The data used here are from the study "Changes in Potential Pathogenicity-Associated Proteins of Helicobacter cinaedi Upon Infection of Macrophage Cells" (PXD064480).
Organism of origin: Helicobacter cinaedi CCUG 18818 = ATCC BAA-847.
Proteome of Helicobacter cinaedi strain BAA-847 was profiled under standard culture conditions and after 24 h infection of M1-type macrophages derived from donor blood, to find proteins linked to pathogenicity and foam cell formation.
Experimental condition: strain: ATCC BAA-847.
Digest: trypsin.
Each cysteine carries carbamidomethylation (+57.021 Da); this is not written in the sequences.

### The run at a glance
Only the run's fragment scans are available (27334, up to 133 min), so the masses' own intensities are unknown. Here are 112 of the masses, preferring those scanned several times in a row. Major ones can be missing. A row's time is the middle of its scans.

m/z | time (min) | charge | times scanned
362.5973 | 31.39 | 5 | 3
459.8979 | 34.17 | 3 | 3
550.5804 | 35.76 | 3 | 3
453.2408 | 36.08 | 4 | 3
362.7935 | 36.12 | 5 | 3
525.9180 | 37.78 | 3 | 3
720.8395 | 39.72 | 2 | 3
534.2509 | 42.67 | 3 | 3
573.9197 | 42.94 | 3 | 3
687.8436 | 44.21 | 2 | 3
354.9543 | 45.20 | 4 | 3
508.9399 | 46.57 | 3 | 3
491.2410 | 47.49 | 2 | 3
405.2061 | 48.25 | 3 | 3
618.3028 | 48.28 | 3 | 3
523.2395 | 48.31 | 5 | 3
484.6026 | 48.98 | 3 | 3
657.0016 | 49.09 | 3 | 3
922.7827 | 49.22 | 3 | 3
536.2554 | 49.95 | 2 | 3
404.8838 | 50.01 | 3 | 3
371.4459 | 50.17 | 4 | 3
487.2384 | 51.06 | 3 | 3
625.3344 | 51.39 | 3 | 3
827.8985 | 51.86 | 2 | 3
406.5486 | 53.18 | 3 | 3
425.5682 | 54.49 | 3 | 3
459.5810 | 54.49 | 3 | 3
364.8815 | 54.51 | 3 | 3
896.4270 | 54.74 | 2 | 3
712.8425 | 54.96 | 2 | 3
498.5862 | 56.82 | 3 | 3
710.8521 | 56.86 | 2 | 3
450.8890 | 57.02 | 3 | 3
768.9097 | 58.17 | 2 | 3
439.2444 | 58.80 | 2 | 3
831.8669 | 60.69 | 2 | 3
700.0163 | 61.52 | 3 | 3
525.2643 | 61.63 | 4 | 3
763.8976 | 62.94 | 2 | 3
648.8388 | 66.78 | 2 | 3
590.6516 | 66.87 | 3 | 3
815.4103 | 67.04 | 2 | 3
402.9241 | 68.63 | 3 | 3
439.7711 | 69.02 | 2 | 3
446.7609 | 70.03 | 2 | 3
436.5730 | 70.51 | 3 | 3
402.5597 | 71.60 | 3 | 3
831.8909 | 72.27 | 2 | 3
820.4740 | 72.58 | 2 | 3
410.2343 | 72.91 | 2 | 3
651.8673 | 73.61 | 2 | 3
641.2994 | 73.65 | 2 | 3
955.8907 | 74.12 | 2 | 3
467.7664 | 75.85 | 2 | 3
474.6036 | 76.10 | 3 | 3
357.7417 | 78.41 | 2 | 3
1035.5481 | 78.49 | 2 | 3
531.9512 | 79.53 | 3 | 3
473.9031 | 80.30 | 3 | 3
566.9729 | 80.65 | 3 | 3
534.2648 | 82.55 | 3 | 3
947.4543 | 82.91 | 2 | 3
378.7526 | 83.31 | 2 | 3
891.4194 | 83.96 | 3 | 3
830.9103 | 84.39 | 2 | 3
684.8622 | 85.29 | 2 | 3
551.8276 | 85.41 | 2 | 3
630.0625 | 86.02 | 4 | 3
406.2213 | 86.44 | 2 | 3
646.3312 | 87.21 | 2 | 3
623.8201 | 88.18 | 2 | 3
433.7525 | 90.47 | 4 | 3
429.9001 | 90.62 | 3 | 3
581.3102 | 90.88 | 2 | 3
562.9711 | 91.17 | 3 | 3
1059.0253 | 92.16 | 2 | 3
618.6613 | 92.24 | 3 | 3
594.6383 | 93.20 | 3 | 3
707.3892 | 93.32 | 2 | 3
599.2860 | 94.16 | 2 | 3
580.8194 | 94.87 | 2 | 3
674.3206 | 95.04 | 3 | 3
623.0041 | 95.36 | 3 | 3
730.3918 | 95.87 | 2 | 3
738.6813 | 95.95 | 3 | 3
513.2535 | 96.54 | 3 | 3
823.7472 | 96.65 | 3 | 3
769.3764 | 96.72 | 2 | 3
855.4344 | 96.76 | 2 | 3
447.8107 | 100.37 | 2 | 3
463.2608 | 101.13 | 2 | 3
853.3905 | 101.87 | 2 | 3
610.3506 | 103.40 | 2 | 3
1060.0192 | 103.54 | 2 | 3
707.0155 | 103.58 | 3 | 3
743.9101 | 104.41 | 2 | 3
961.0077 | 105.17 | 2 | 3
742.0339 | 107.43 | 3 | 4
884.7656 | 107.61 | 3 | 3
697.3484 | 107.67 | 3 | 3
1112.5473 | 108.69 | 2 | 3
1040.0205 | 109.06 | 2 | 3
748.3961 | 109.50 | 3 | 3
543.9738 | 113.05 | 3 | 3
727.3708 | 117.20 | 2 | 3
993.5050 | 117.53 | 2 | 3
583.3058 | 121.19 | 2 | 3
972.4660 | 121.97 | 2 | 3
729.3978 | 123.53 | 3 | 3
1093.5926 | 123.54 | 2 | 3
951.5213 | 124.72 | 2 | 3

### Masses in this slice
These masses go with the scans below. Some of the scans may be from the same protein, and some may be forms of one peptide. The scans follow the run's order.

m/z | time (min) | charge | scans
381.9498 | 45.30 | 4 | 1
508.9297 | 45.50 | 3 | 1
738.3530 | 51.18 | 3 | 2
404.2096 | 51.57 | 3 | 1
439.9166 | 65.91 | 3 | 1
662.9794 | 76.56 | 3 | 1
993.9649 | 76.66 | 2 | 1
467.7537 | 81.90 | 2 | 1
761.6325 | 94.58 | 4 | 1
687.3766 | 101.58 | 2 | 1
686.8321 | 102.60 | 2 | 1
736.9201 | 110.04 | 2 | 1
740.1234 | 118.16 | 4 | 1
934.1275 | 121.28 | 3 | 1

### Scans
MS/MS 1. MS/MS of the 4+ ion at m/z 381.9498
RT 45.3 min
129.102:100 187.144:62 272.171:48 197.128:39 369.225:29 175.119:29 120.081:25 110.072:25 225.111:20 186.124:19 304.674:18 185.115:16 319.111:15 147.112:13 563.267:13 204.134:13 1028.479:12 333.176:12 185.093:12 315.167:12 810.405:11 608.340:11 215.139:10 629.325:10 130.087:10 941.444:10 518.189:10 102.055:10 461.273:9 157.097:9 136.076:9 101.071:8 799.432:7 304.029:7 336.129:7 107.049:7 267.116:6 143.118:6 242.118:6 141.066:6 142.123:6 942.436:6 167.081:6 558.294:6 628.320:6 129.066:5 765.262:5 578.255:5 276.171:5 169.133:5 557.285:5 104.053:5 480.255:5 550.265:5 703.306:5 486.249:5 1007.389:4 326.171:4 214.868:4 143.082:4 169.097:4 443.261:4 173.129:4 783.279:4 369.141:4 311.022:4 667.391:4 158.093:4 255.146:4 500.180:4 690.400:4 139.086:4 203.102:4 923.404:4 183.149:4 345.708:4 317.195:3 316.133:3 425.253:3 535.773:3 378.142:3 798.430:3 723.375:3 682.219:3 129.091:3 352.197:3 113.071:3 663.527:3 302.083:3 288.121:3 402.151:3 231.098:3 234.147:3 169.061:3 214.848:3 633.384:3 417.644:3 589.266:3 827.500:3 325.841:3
Top candidate: TLGKPSMSDFKEGK (prob. 99%)
Protein: Polyprenyl synthetase (HCBAA847_1097, A0AAI8MMH3)
Annotation: 147.112 y1 | 204.134 y2 | 333.176 y3 | 461.273 y4 | 608.340 y5 | 304.674 y5 2+ | 723.375 y6 | 810.405 y7 | 941.444 y8 | 1028.479 y9 | 563.267 y10 2+ | 215.139 b2 | 129.102 y1-H2O | 130.087 y1-NH3 | 186.124 y2-H2O | 315.167 y3-H2O | 443.261 y4-H2O | 197.128 b2-H2O | 187.144 a2 | 316.133 int. PSM | 518.189 int. PSMSD | 102.055 E immonium | 104.053 M immonium | 120.081 F immonium

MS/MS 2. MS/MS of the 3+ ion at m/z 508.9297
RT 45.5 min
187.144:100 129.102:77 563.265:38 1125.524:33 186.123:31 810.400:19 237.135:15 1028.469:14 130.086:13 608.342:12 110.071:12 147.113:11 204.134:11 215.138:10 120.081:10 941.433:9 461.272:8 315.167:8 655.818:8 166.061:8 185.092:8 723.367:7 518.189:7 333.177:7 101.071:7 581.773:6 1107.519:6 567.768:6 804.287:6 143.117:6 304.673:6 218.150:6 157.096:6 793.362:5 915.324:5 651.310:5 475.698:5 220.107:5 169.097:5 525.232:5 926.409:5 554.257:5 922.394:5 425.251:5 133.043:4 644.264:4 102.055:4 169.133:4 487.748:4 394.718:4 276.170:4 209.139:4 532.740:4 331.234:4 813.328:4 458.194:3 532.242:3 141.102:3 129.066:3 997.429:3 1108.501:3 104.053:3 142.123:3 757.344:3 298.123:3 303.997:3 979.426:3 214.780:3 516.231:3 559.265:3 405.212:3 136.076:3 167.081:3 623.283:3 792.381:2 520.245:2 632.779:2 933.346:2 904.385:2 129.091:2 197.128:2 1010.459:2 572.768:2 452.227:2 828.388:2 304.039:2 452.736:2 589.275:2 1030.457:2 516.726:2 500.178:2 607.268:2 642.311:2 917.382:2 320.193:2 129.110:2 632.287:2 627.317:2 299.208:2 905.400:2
The same neutral mass as scan 1, at another charge and at about the same time. Recurring here: that scan's y4, y5, y5 2+, y6, y7, y8, y9 and y10 2+.
Top candidate: TLGKPSMSDFKEGK (prob. 99%)
Protein: Polyprenyl synthetase (HCBAA847_1097, A0AAI8MMH3)
Annotation: 147.113 y1 | 204.134 y2 | 333.177 y3 | 461.272 y4 | 608.342 y5 | 304.673 y5 2+ | 723.367 y6 | 810.400 y7 | 941.433 y8 | 1028.469 y9 | 1125.524 y10 | 563.265 y10 2+ | 627.317 y11 2+ | 655.818 y12 2+ | 215.138 b2 | 129.102 y1-H2O | 130.086 y1-NH3 | 186.123 y2-H2O | 315.167 y3-H2O | 792.381 y7-H2O | 1010.459 y9-H2O | 1107.519 y10-H2O | 1108.501 y10-NH3 | 554.257 y10-H2O 2+ | 197.128 b2-H2O | 187.144 a2 | 157.096 int. PS-CO | 167.081 int. PS-H2O | 185.092 int. PS | 276.170 int. FK | 299.208 int. LGK | 405.212 int. FKE | 518.189 int. PSMSD | 102.055 E immonium | 104.053 M immonium | 120.081 F immonium

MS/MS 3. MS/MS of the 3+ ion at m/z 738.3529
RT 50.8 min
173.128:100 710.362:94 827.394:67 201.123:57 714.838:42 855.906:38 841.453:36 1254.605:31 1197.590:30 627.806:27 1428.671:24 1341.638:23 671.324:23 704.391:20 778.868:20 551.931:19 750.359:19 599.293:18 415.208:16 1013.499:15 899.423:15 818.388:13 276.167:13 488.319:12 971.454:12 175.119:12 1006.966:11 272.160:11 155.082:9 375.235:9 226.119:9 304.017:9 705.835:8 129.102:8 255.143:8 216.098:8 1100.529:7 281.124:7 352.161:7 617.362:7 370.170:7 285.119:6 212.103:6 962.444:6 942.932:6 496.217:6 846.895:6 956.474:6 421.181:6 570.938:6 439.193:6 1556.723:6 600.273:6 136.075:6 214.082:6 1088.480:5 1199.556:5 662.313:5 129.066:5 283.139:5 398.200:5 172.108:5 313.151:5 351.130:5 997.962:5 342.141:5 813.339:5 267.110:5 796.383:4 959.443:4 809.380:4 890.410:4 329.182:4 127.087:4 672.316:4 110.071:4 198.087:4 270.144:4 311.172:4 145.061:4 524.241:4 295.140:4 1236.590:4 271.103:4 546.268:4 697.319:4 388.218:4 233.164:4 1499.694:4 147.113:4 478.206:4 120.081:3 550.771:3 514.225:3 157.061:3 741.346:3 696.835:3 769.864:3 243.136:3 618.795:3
Top candidate: unknown

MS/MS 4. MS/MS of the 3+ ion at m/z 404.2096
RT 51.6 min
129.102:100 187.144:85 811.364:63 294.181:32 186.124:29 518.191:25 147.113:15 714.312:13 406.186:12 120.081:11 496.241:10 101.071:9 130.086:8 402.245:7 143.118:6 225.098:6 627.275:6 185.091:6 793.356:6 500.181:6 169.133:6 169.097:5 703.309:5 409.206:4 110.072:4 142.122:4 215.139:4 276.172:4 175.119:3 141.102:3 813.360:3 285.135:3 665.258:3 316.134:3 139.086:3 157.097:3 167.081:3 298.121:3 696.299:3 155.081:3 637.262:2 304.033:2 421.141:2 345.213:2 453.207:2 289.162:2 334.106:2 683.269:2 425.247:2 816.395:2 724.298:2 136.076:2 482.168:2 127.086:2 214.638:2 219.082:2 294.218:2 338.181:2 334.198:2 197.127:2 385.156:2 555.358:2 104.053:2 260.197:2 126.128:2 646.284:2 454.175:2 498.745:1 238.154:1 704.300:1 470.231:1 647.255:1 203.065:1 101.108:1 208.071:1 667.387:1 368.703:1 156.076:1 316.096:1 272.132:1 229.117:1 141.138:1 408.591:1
Relative to scan 2, the neutral mass is about 314.16 Da lighter. The peaks in common include that scan's b2 and y1. Shifted by that mass: scan 2's y5 to 294.181 (y2 here), y6 to 409.206 (y3 here), y7 to 496.241 (y4 here), y8 to 627.275 (y5 here), y9 to 714.312 (y6 here).
Top candidate: TLGKPSMSDFK (prob. 99%)
Protein: Polyprenyl synthetase (HCBAA847_1097, A0AAI8MMH3)
Annotation: 147.113 y1 | 294.181 y2 | 409.206 y3 | 496.241 y4 | 627.275 y5 | 714.312 y6 | 811.364 y7 | 406.186 y7 2+ | 470.231 y8 2+ | 498.745 y9 2+ | 215.139 b2 | 129.102 y1-H2O | 130.086 y1-NH3 | 276.172 y2-H2O | 696.299 y6-H2O | 793.356 y7-H2O | 197.127 b2-H2O | 187.144 a2 | 157.097 int. PS-CO | 167.081 int. PS-H2O | 185.091 int. PS | 186.124 int. GK | 203.065 int. SD | 219.082 int. SM | 298.121 int. PSM-H2O | 316.096 int. MSD-H2O | 316.134 int. PSM | 334.106 int. MSD | 421.141 int. SMSD | 518.191 int. PSMSD | 665.258 int. PSMSDF | 101.108 K immonium | 104.053 M immonium | 120.081 F immonium

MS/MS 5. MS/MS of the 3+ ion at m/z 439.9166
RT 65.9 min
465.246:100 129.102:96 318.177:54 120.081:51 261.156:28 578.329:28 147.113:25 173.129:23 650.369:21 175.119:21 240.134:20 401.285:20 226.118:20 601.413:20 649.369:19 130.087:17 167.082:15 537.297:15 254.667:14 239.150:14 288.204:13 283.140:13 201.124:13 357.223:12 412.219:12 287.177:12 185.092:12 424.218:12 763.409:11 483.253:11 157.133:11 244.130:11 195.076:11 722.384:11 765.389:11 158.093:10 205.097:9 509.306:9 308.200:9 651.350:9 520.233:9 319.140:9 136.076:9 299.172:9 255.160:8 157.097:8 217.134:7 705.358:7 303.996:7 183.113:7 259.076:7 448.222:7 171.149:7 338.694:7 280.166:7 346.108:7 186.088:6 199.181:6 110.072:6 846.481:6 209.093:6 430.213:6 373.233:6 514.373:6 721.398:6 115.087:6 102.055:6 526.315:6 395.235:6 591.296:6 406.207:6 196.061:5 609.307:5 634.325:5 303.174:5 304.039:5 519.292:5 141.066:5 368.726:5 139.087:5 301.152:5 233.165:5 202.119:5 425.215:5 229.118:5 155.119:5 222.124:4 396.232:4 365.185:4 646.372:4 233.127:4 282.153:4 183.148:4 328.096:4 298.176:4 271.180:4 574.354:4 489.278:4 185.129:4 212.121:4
Top candidate: QKPSINALFGNK with an M+1 precursor (prob. 99%)
Protein: Polyprenyl synthetase (HCBAA847_1097, A0AAI8MMH3)
Annotation: 147.113 y1 | 261.156 y2 | 318.177 y3 | 465.246 y4 | 233.127 y4 2+ | 578.329 y5 | 649.369 y6 | 763.409 y7 | 129.102 y1-H2O | 130.087 y1-NH3 | 244.130 y2-NH3 | 301.152 y3-NH3 | 448.222 y4-NH3 | 239.150 b2-H2O | 240.134 b2-NH3 | 120.081 b2-H2O 2+ | 424.218 b4-NH3 | 212.121 b4-H2O 2+ | 650.369 b6-H2O | 651.350 b6-NH3 | 721.398 b7-H2O | 722.384 b7-NH3 | 280.166 int. PSI-H2O | 298.176 int. PSI | 299.172 int. INA | 319.140 int. FGN | 412.219 int. PSIN | 483.253 int. PSINA

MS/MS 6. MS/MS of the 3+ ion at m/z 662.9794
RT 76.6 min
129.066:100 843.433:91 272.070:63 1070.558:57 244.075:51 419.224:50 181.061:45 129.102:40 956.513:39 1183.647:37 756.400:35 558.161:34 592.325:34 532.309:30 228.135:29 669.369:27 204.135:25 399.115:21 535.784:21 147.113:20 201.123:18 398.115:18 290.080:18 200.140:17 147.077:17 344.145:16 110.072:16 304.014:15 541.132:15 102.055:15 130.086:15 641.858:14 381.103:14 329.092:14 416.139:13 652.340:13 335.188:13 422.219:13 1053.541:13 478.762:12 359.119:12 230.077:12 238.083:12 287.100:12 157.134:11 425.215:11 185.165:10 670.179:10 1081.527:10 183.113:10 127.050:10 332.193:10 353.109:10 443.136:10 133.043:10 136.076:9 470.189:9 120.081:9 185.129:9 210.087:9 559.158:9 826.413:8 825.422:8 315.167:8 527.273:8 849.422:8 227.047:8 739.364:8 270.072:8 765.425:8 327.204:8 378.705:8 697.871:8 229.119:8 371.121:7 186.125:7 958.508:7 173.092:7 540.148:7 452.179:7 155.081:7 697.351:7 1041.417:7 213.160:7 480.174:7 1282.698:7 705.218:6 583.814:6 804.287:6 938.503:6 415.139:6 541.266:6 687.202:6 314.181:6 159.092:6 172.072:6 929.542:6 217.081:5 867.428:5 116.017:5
Top candidate: ECGNDEVLNLSSHLSQGK (prob. 99%)
Protein: Polyprenyl synthetase (HCBAA847_1097, A0AAI8MMH3)
Annotation: 147.113 y1 | 204.135 y2 | 332.193 y3 | 419.224 y4 | 532.309 y5 | 669.369 y6 | 335.188 y6 2+ | 756.400 y7 | 378.705 y7 2+ | 843.433 y8 | 422.219 y8 2+ | 956.513 y9 | 478.762 y9 2+ | 1070.558 y10 | 535.784 y10 2+ | 1183.647 y11 | 592.325 y11 2+ | 1282.698 y12 | 641.858 y12 2+ | 849.422 y16 2+ | 290.080 b2 | 705.218 b6 | 804.287 b7 | 129.102 y1-H2O | 130.086 y1-NH3 | 186.125 y2-H2O | 314.181 y3-H2O | 315.167 y3-NH3 | 652.340 y6-NH3 | 825.422 y8-H2O | 826.413 y8-NH3 | 938.503 y9-H2O | 1053.541 y10-NH3 | 527.273 y10-NH3 2+ | 583.814 y11-NH3 2+ | 697.871 y13-NH3 2+ | 272.070 b2-H2O | 329.092 b3-H2O | 443.136 b4-H2O | 558.161 b5-H2O | 687.202 b6-H2O | 102.055 a1 | 172.072 int. GN | 183.113 int. LS-H2O | 185.165 int. VL-CO | 200.140 int. LN-CO | 201.123 int. LS | 213.160 int. VL | 228.135 int. LN | 229.119 int. EV | 230.077 int. ND | 287.100 int. GND | 327.204 int. VLN | 344.145 int. DEV | 359.119 int. NDE | 416.139 int. GNDE | 425.215 int. LSSH | 110.072 H immonium | 133.043 C(cam) immonium

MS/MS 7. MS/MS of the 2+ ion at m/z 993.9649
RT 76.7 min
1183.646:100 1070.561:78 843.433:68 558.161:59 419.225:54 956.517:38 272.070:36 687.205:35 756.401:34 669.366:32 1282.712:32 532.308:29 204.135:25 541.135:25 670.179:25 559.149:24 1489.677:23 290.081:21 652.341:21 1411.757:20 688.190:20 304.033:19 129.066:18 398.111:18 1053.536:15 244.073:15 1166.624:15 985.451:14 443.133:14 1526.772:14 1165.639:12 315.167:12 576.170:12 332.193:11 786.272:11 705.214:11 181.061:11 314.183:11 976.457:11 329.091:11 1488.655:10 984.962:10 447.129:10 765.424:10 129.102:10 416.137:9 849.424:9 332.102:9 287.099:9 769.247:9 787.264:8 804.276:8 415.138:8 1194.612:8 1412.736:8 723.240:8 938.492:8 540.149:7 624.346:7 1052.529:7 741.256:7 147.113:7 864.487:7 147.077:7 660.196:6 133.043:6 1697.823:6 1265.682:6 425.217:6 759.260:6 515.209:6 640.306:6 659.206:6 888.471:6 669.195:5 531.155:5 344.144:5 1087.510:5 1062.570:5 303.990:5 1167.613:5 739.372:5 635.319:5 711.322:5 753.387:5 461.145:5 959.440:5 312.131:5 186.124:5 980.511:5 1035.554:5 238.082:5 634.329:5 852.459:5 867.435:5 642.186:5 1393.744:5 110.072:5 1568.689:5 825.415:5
Same neutral mass as scan 6, in a different charge state and at about the same time. Recurring here: that scan's y6, y7, y8, y9, y10, y11, y12 and y16 2+.
Top candidate: ECGNDEVLNLSSHLSQGK (prob. 99%)
Protein: Polyprenyl synthetase (HCBAA847_1097, A0AAI8MMH3)
Annotation: 147.113 y1 | 204.135 y2 | 332.193 y3 | 419.225 y4 | 532.308 y5 | 669.366 y6 | 756.401 y7 | 843.433 y8 | 956.517 y9 | 1070.561 y10 | 1183.646 y11 | 1282.712 y12 | 1411.757 y13 | 1526.772 y14 | 849.424 y16 2+ | 290.081 b2 | 461.145 b4 | 576.170 b5 | 705.214 b6 | 804.276 b7 | 1568.689 b14 | 129.102 y1-H2O | 186.124 y2-H2O | 314.183 y3-H2O | 315.167 y3-NH3 | 652.341 y6-NH3 | 739.372 y7-NH3 | 825.415 y8-H2O | 1053.536 y10-NH3 | 1165.639 y11-H2O | 1166.624 y11-NH3 | 1265.682 y12-NH3 | 1393.744 y13-H2O | 272.070 b2-H2O | 329.091 b3-H2O | 443.133 b4-H2O | 558.161 b5-H2O | 559.149 b5-NH3 | 687.205 b6-H2O | 688.190 b6-NH3 | 786.272 b7-H2O | 787.264 b7-NH3 | 984.962 p-H2O 2+ | 985.451 p-NH3 2+ | 287.099 int. GND | 312.131 int. SSH | 332.102 int. CGN | 344.144 int. DEV | 425.217 int. LSSH | 447.129 int. CGND | 110.072 H immonium | 133.043 C(cam) immonium

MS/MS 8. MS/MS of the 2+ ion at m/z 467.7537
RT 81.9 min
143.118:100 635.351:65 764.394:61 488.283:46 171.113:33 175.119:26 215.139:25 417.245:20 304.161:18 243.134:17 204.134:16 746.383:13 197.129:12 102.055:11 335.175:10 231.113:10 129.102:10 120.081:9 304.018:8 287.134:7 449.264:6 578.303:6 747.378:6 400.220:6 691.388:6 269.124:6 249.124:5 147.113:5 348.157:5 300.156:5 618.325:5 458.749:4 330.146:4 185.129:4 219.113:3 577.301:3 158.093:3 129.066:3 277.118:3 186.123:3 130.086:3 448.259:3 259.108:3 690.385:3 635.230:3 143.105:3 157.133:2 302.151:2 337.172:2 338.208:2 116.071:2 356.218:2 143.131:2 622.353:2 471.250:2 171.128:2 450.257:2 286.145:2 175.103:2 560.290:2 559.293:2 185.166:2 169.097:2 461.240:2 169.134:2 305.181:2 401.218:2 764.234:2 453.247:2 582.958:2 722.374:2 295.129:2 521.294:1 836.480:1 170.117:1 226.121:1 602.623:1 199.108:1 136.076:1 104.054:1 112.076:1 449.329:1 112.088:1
Top candidate: GLEFALER (prob. 99%)
Protein: Polyprenyl synthetase (HCBAA847_1097, A0AAI8MMH3)
Annotation: 175.119 y1 | 304.161 y2 | 417.245 y3 | 488.283 y4 | 635.351 y5 | 764.394 y6 | 171.113 b2 | 300.156 b3 | 158.093 y1-NH3 | 287.134 y2-NH3 | 400.220 y3-NH3 | 618.325 y5-NH3 | 746.383 y6-H2O | 143.118 a2 | 458.749 p-H2O 2+ | 157.133 int. AL-CO | 185.129 int. AL | 219.113 int. FA | 249.124 int. EF-CO | 259.108 int. EF-H2O | 277.118 int. EF | 330.146 int. EFA-H2O | 348.157 int. EFA | 461.240 int. LEFA | 102.055 E immonium | 112.088 R-NH3 immonium | 120.081 F immonium
Likely interfering peptide: EILEIMGK (2+), giving 147.113 y1 | 204.134 y2 | 243.134 b2 | 335.175 y3 | 356.218 b3 | 448.259 y4 | 577.301 y5 | 690.385 y6

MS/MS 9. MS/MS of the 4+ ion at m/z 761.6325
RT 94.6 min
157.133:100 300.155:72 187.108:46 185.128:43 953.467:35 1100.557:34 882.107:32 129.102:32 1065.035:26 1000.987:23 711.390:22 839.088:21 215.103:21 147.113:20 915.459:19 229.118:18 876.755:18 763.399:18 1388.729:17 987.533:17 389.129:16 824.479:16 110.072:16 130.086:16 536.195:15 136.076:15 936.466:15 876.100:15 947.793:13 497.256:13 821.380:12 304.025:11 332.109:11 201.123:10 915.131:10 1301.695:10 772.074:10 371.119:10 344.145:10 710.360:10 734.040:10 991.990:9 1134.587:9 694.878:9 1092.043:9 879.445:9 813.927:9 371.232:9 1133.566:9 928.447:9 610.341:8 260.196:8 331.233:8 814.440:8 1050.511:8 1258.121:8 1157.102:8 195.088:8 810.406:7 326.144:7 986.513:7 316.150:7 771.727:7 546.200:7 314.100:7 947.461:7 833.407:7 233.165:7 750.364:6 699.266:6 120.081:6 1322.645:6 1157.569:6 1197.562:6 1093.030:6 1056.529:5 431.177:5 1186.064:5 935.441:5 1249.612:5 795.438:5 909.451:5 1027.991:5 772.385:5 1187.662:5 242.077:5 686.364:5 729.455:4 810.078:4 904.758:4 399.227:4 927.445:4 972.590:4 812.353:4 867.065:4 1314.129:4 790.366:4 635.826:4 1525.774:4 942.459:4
Top candidate: no reliable match

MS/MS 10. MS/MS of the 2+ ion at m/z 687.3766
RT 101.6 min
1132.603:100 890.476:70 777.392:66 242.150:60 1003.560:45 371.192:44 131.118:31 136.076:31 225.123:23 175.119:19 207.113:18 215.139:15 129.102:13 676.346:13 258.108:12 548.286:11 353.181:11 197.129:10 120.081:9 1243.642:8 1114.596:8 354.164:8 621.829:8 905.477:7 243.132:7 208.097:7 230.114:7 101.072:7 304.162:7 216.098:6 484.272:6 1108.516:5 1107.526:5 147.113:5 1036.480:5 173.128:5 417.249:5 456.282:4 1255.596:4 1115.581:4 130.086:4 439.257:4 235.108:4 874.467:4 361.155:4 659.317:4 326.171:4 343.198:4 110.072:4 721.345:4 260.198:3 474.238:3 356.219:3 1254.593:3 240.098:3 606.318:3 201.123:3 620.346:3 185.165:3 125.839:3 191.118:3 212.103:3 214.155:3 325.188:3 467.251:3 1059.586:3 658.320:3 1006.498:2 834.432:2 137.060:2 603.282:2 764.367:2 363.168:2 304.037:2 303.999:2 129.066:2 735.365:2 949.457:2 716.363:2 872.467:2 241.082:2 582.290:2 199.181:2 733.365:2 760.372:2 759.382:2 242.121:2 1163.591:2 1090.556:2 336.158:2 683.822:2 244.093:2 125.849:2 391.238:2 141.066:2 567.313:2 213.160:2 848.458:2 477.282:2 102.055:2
Top candidate: LQEIITQMIER (prob. 99%)
Protein: Polyprenyl synthetase (HCBAA847_1097, A0AAI8MMH3)
Annotation: 175.119 y1 | 304.162 y2 | 417.249 y3 | 548.286 y4 | 676.346 y5 | 777.392 y6 | 890.476 y7 | 1003.560 y8 | 1132.603 y9 | 242.150 b2 | 371.192 b3 | 484.272 b4 | 659.317 y5-NH3 | 759.382 y6-H2O | 760.372 y6-NH3 | 872.467 y7-H2O | 1114.596 y9-H2O | 1115.581 y9-NH3 | 1243.642 y10-NH3 | 621.829 y10-H2O 2+ | 225.123 b2-NH3 | 353.181 b3-H2O | 354.164 b3-NH3 | 467.251 b4-NH3 | 214.155 a2 | 343.198 a3 | 456.282 a4 | 197.129 int. IT-H2O | 212.103 int. TQ-H2O | 215.139 int. IT | 230.114 int. TQ | 240.098 int. QE-H2O | 243.132 int. EI | 258.108 int. QE | 356.219 int. EII | 361.155 int. TQM | 474.238 int. ITQM | 101.072 Q immonium | 102.055 E immonium

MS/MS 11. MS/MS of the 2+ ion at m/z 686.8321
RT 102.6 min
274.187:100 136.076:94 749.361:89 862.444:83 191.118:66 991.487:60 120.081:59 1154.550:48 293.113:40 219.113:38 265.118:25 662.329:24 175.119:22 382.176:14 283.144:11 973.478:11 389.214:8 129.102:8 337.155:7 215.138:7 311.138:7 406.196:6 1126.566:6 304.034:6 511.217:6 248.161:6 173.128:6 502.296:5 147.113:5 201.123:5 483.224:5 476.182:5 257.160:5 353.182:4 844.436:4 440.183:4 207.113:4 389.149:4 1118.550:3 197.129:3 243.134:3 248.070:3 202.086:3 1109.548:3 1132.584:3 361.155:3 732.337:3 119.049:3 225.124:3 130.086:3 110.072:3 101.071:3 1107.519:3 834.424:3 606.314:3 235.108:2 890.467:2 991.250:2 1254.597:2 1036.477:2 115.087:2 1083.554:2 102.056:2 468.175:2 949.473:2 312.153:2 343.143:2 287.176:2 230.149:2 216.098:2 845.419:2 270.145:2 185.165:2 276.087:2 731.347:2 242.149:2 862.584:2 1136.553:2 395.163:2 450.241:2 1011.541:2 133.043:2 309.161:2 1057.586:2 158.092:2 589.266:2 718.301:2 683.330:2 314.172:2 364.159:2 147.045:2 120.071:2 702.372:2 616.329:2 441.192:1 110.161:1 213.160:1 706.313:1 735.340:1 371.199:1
Top candidate: AFYELSCLDVR (prob. 99%)
Protein: Polyprenyl synthetase (HCBAA847_1097, A0AAI8MMH3)
Annotation: 175.119 y1 | 274.187 y2 | 389.214 y3 | 502.296 y4 | 662.329 y5 | 749.361 y6 | 862.444 y7 | 991.487 y8 | 1154.550 y9 | 219.113 b2 | 382.176 b3 | 511.217 b4 | 158.092 y1-NH3 | 257.160 y2-NH3 | 371.199 y3-H2O | 731.347 y6-H2O | 732.337 y6-NH3 | 844.436 y7-H2O | 845.419 y7-NH3 | 973.478 y8-H2O | 191.118 a2 | 483.224 a4 | 173.128 int. LS-CO | 201.123 int. LS | 215.138 int. EL-CO | 225.124 int. EL-H2O | 243.134 int. EL | 248.070 int. SC | 265.118 int. YE-CO | 283.144 int. FY-CO | 293.113 int. YE | 311.138 int. FY | 343.143 int. LSC-H2O | 361.155 int. LSC | 389.149 int. CLD | 406.196 int. YEL | 440.183 int. FYE | 476.182 int. SCLD | 102.056 E immonium | 120.081 F immonium | 133.043 C(cam) immonium | 136.076 Y immonium

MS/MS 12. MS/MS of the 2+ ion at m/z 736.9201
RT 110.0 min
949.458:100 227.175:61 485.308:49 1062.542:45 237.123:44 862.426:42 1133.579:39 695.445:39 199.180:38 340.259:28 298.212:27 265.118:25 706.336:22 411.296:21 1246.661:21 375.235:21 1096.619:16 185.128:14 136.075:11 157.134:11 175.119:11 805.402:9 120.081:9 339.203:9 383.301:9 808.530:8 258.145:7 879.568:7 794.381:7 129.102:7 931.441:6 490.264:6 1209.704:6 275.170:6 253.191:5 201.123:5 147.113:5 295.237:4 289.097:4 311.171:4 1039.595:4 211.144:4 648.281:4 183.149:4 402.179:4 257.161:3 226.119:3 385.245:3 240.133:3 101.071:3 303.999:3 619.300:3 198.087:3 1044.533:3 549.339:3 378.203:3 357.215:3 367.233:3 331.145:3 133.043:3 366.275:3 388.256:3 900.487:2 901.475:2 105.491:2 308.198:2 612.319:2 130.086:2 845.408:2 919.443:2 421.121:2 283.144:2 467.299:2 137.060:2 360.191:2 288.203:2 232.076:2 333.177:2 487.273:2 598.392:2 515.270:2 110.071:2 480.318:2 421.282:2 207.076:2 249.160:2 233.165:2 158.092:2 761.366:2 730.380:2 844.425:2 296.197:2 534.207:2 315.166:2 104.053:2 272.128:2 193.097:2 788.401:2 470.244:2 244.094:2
Top candidate: LLLAISGVSEDSLR (prob. 99%)
Protein: Polyprenyl synthetase (HCBAA847_1097, A0AAI8MMH3)
Annotation: 175.119 y1 | 288.203 y2 | 375.235 y3 | 490.264 y4 | 619.300 y5 | 706.336 y6 | 805.402 y7 | 862.426 y8 | 949.458 y9 | 1062.542 y10 | 1133.579 y11 | 1246.661 y12 | 227.175 b2 | 340.259 b3 | 411.296 b4 | 158.092 y1-NH3 | 931.441 y9-H2O | 1044.533 y10-H2O | 199.180 a2 | 383.301 a4 | 157.134 int. LA-CO | 185.128 int. LA | 201.123 int. IS | 240.133 int. ISG-H2O | 258.145 int. ISG | 298.212 int. LLA | 357.215 int. ISGV | 385.245 int. LAIS
Likely interfering peptide: TYLGCALPLPLQK (2+), giving 147.113 y1 | 265.118 b2 | 275.170 y2 | 378.203 b3 | 388.256 y3 | 485.308 y4 | 598.392 y5 | 695.445 y6 | 808.530 y7 | 879.568 y8 | 1039.595 y9 | 1096.619 y10 | 1209.704 y11

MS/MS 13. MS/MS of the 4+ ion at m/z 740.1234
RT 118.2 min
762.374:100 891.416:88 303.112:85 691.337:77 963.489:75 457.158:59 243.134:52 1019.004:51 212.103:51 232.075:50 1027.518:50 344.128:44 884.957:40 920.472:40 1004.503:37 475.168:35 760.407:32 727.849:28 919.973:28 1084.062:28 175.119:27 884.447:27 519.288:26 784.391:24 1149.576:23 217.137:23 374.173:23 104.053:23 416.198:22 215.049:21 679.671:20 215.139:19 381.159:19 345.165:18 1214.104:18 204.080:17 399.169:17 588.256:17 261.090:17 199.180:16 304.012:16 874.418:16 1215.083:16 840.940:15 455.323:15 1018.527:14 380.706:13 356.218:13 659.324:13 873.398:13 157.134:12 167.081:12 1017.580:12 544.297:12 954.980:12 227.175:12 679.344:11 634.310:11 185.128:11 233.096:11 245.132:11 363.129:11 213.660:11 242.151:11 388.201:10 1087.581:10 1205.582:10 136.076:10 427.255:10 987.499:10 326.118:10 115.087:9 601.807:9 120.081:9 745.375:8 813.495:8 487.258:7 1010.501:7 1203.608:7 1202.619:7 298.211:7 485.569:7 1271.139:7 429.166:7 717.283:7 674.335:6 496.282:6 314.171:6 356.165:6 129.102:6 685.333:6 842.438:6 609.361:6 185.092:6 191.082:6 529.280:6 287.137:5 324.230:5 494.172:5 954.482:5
Top candidate: ACALIEMIQSASLLHDDVIDEAQTRR with an M+2 precursor (prob. 99%)
Protein: Polyprenyl synthetase (HCBAA847_1097, A0AAI8MMH3)
Annotation: 175.119 y1 | 760.407 y6 | 380.706 y6 2+ | 1087.581 y9 | 544.297 y9 2+ | 1202.619 y10 | 601.807 y10 2+ | 659.324 y11 2+ | 727.849 y12 2+ | 485.569 y12 3+ | 784.391 y13 2+ | 840.940 y14 2+ | 884.447 y15 2+ | 919.973 y16 2+ | 963.489 y17 2+ | 1027.518 y18 2+ | 1084.062 y19 2+ | 1149.576 y20 2+ | 1214.104 y21 2+ | 232.075 b2 | 303.112 b3 | 416.198 b4 | 529.280 b5 | 954.482 y17-H2O 2+ | 954.980 y17-NH3 2+ | 1018.527 y18-H2O 2+ | 1019.004 y18-NH3 2+ | 1205.582 y21-NH3 2+ | 204.080 a2 | 388.201 a4 | 287.137 int. QSA | 298.211 int. ALI | 356.165 int. IEM-H2O | 356.218 int. LIE | 374.173 int. IEM | 427.255 int. ALIE | 487.258 int. LIEM | 104.053 M immonium | 920.472 y16 2+ isotope

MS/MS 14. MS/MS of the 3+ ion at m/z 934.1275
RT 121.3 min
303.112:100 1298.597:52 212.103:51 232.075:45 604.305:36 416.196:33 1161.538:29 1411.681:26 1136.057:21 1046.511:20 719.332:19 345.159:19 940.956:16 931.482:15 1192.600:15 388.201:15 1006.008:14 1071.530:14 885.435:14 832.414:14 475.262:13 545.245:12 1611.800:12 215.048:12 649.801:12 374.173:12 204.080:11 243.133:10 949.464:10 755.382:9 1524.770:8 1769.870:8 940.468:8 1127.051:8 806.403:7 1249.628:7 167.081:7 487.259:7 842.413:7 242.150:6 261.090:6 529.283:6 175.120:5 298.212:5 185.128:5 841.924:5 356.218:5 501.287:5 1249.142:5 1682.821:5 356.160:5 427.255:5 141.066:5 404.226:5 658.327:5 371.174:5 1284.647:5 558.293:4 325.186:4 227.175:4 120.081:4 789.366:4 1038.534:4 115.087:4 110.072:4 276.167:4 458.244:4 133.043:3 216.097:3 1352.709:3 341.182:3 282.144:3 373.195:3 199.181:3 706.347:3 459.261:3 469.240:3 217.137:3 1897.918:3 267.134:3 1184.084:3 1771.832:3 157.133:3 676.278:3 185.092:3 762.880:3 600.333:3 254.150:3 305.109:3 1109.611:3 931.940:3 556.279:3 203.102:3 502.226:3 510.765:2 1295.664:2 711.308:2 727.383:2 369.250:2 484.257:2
Top candidate: ACALIEMIQSASLLHDDVIDEAQTR with an M+1 precursor (prob. 99%)
Protein: Polyprenyl synthetase (HCBAA847_1097, A0AAI8MMH3)
Annotation: 175.120 y1 | 276.167 y2 | 404.226 y3 | 475.262 y4 | 604.305 y5 | 719.332 y6 | 832.414 y7 | 931.482 y8 | 1046.511 y9 | 1161.538 y10 | 1298.597 y11 | 649.801 y11 2+ | 1411.681 y12 | 706.347 y12 2+ | 1524.770 y13 | 762.880 y13 2+ | 1611.800 y14 | 806.403 y14 2+ | 1682.821 y15 | 841.924 y15 2+ | 1769.870 y16 | 885.435 y16 2+ | 1897.918 y17 | 949.464 y17 2+ | 1006.008 y18 2+ | 1071.530 y19 2+ | 1136.057 y20 2+ | 1192.600 y21 2+ | 1249.142 y22 2+ | 1284.647 y23 2+ | 232.075 b2 | 303.112 b3 | 416.196 b4 | 529.283 b5 | 658.327 b6 | 789.366 b7 | 940.468 y17-H2O 2+ | 940.956 y17-NH3 2+ | 1127.051 y20-H2O 2+ | 1184.084 y21-NH3 2+ | 204.080 a2 | 388.201 a4 | 501.287 a5 | 157.133 int. AL-CO | 185.128 int. AL | 199.181 int. LI-CO | 216.097 int. QS | 227.175 int. LI | 242.150 int. IQ | 243.133 int. IE | 261.090 int. EM | 298.212 int. ALI | 345.159 int. CAL | 356.218 int. LIE | 374.173 int. IEM | 427.255 int. ALIE | 458.244 int. CALI | 487.259 int. LIEM | 110.072 H immonium | 133.043 C(cam) immonium

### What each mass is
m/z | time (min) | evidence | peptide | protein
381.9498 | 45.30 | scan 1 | TLGKPSMSDFKEGK | Polyprenyl synthetase (A0AAI8MMH3)
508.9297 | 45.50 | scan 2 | TLGKPSMSDFKEGK | Polyprenyl synthetase (A0AAI8MMH3)
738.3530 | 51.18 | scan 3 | unknown | -
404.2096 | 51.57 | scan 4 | TLGKPSMSDFK | Polyprenyl synthetase (A0AAI8MMH3)
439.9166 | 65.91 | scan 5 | QKPSINALFGNK with an M+1 precursor | Polyprenyl synthetase (A0AAI8MMH3)
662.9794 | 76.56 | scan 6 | ECGNDEVLNLSSHLSQGK | Polyprenyl synthetase (A0AAI8MMH3)
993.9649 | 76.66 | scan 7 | ECGNDEVLNLSSHLSQGK | Polyprenyl synthetase (A0AAI8MMH3)
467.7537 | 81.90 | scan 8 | GLEFALER | Polyprenyl synthetase (A0AAI8MMH3)
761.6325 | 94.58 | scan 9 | unknown | -
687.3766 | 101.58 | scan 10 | LQEIITQMIER | Polyprenyl synthetase (A0AAI8MMH3)
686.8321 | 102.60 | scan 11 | AFYELSCLDVR | Polyprenyl synthetase (A0AAI8MMH3)
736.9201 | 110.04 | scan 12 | LLLAISGVSEDSLR | Polyprenyl synthetase (A0AAI8MMH3)
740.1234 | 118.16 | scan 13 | ACALIEMIQSASLLHDDVIDEAQTRR with an M+2 precursor | Polyprenyl synthetase (A0AAI8MMH3)
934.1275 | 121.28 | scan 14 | ACALIEMIQSASLLHDDVIDEAQTR with an M+1 precursor | Polyprenyl synthetase (A0AAI8MMH3)

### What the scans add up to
- Scans 1, 2, 4, 5, 6, 7, 8, 10, 11, 12, 13 and 14: 10 peptides of Polyprenyl synthetase (HCBAA847_1097, A0AAI8MMH3). These scans cover residues 2-9, 20-37, 43-94, 107-117, 206-219 and 291-301 of its 303 residues.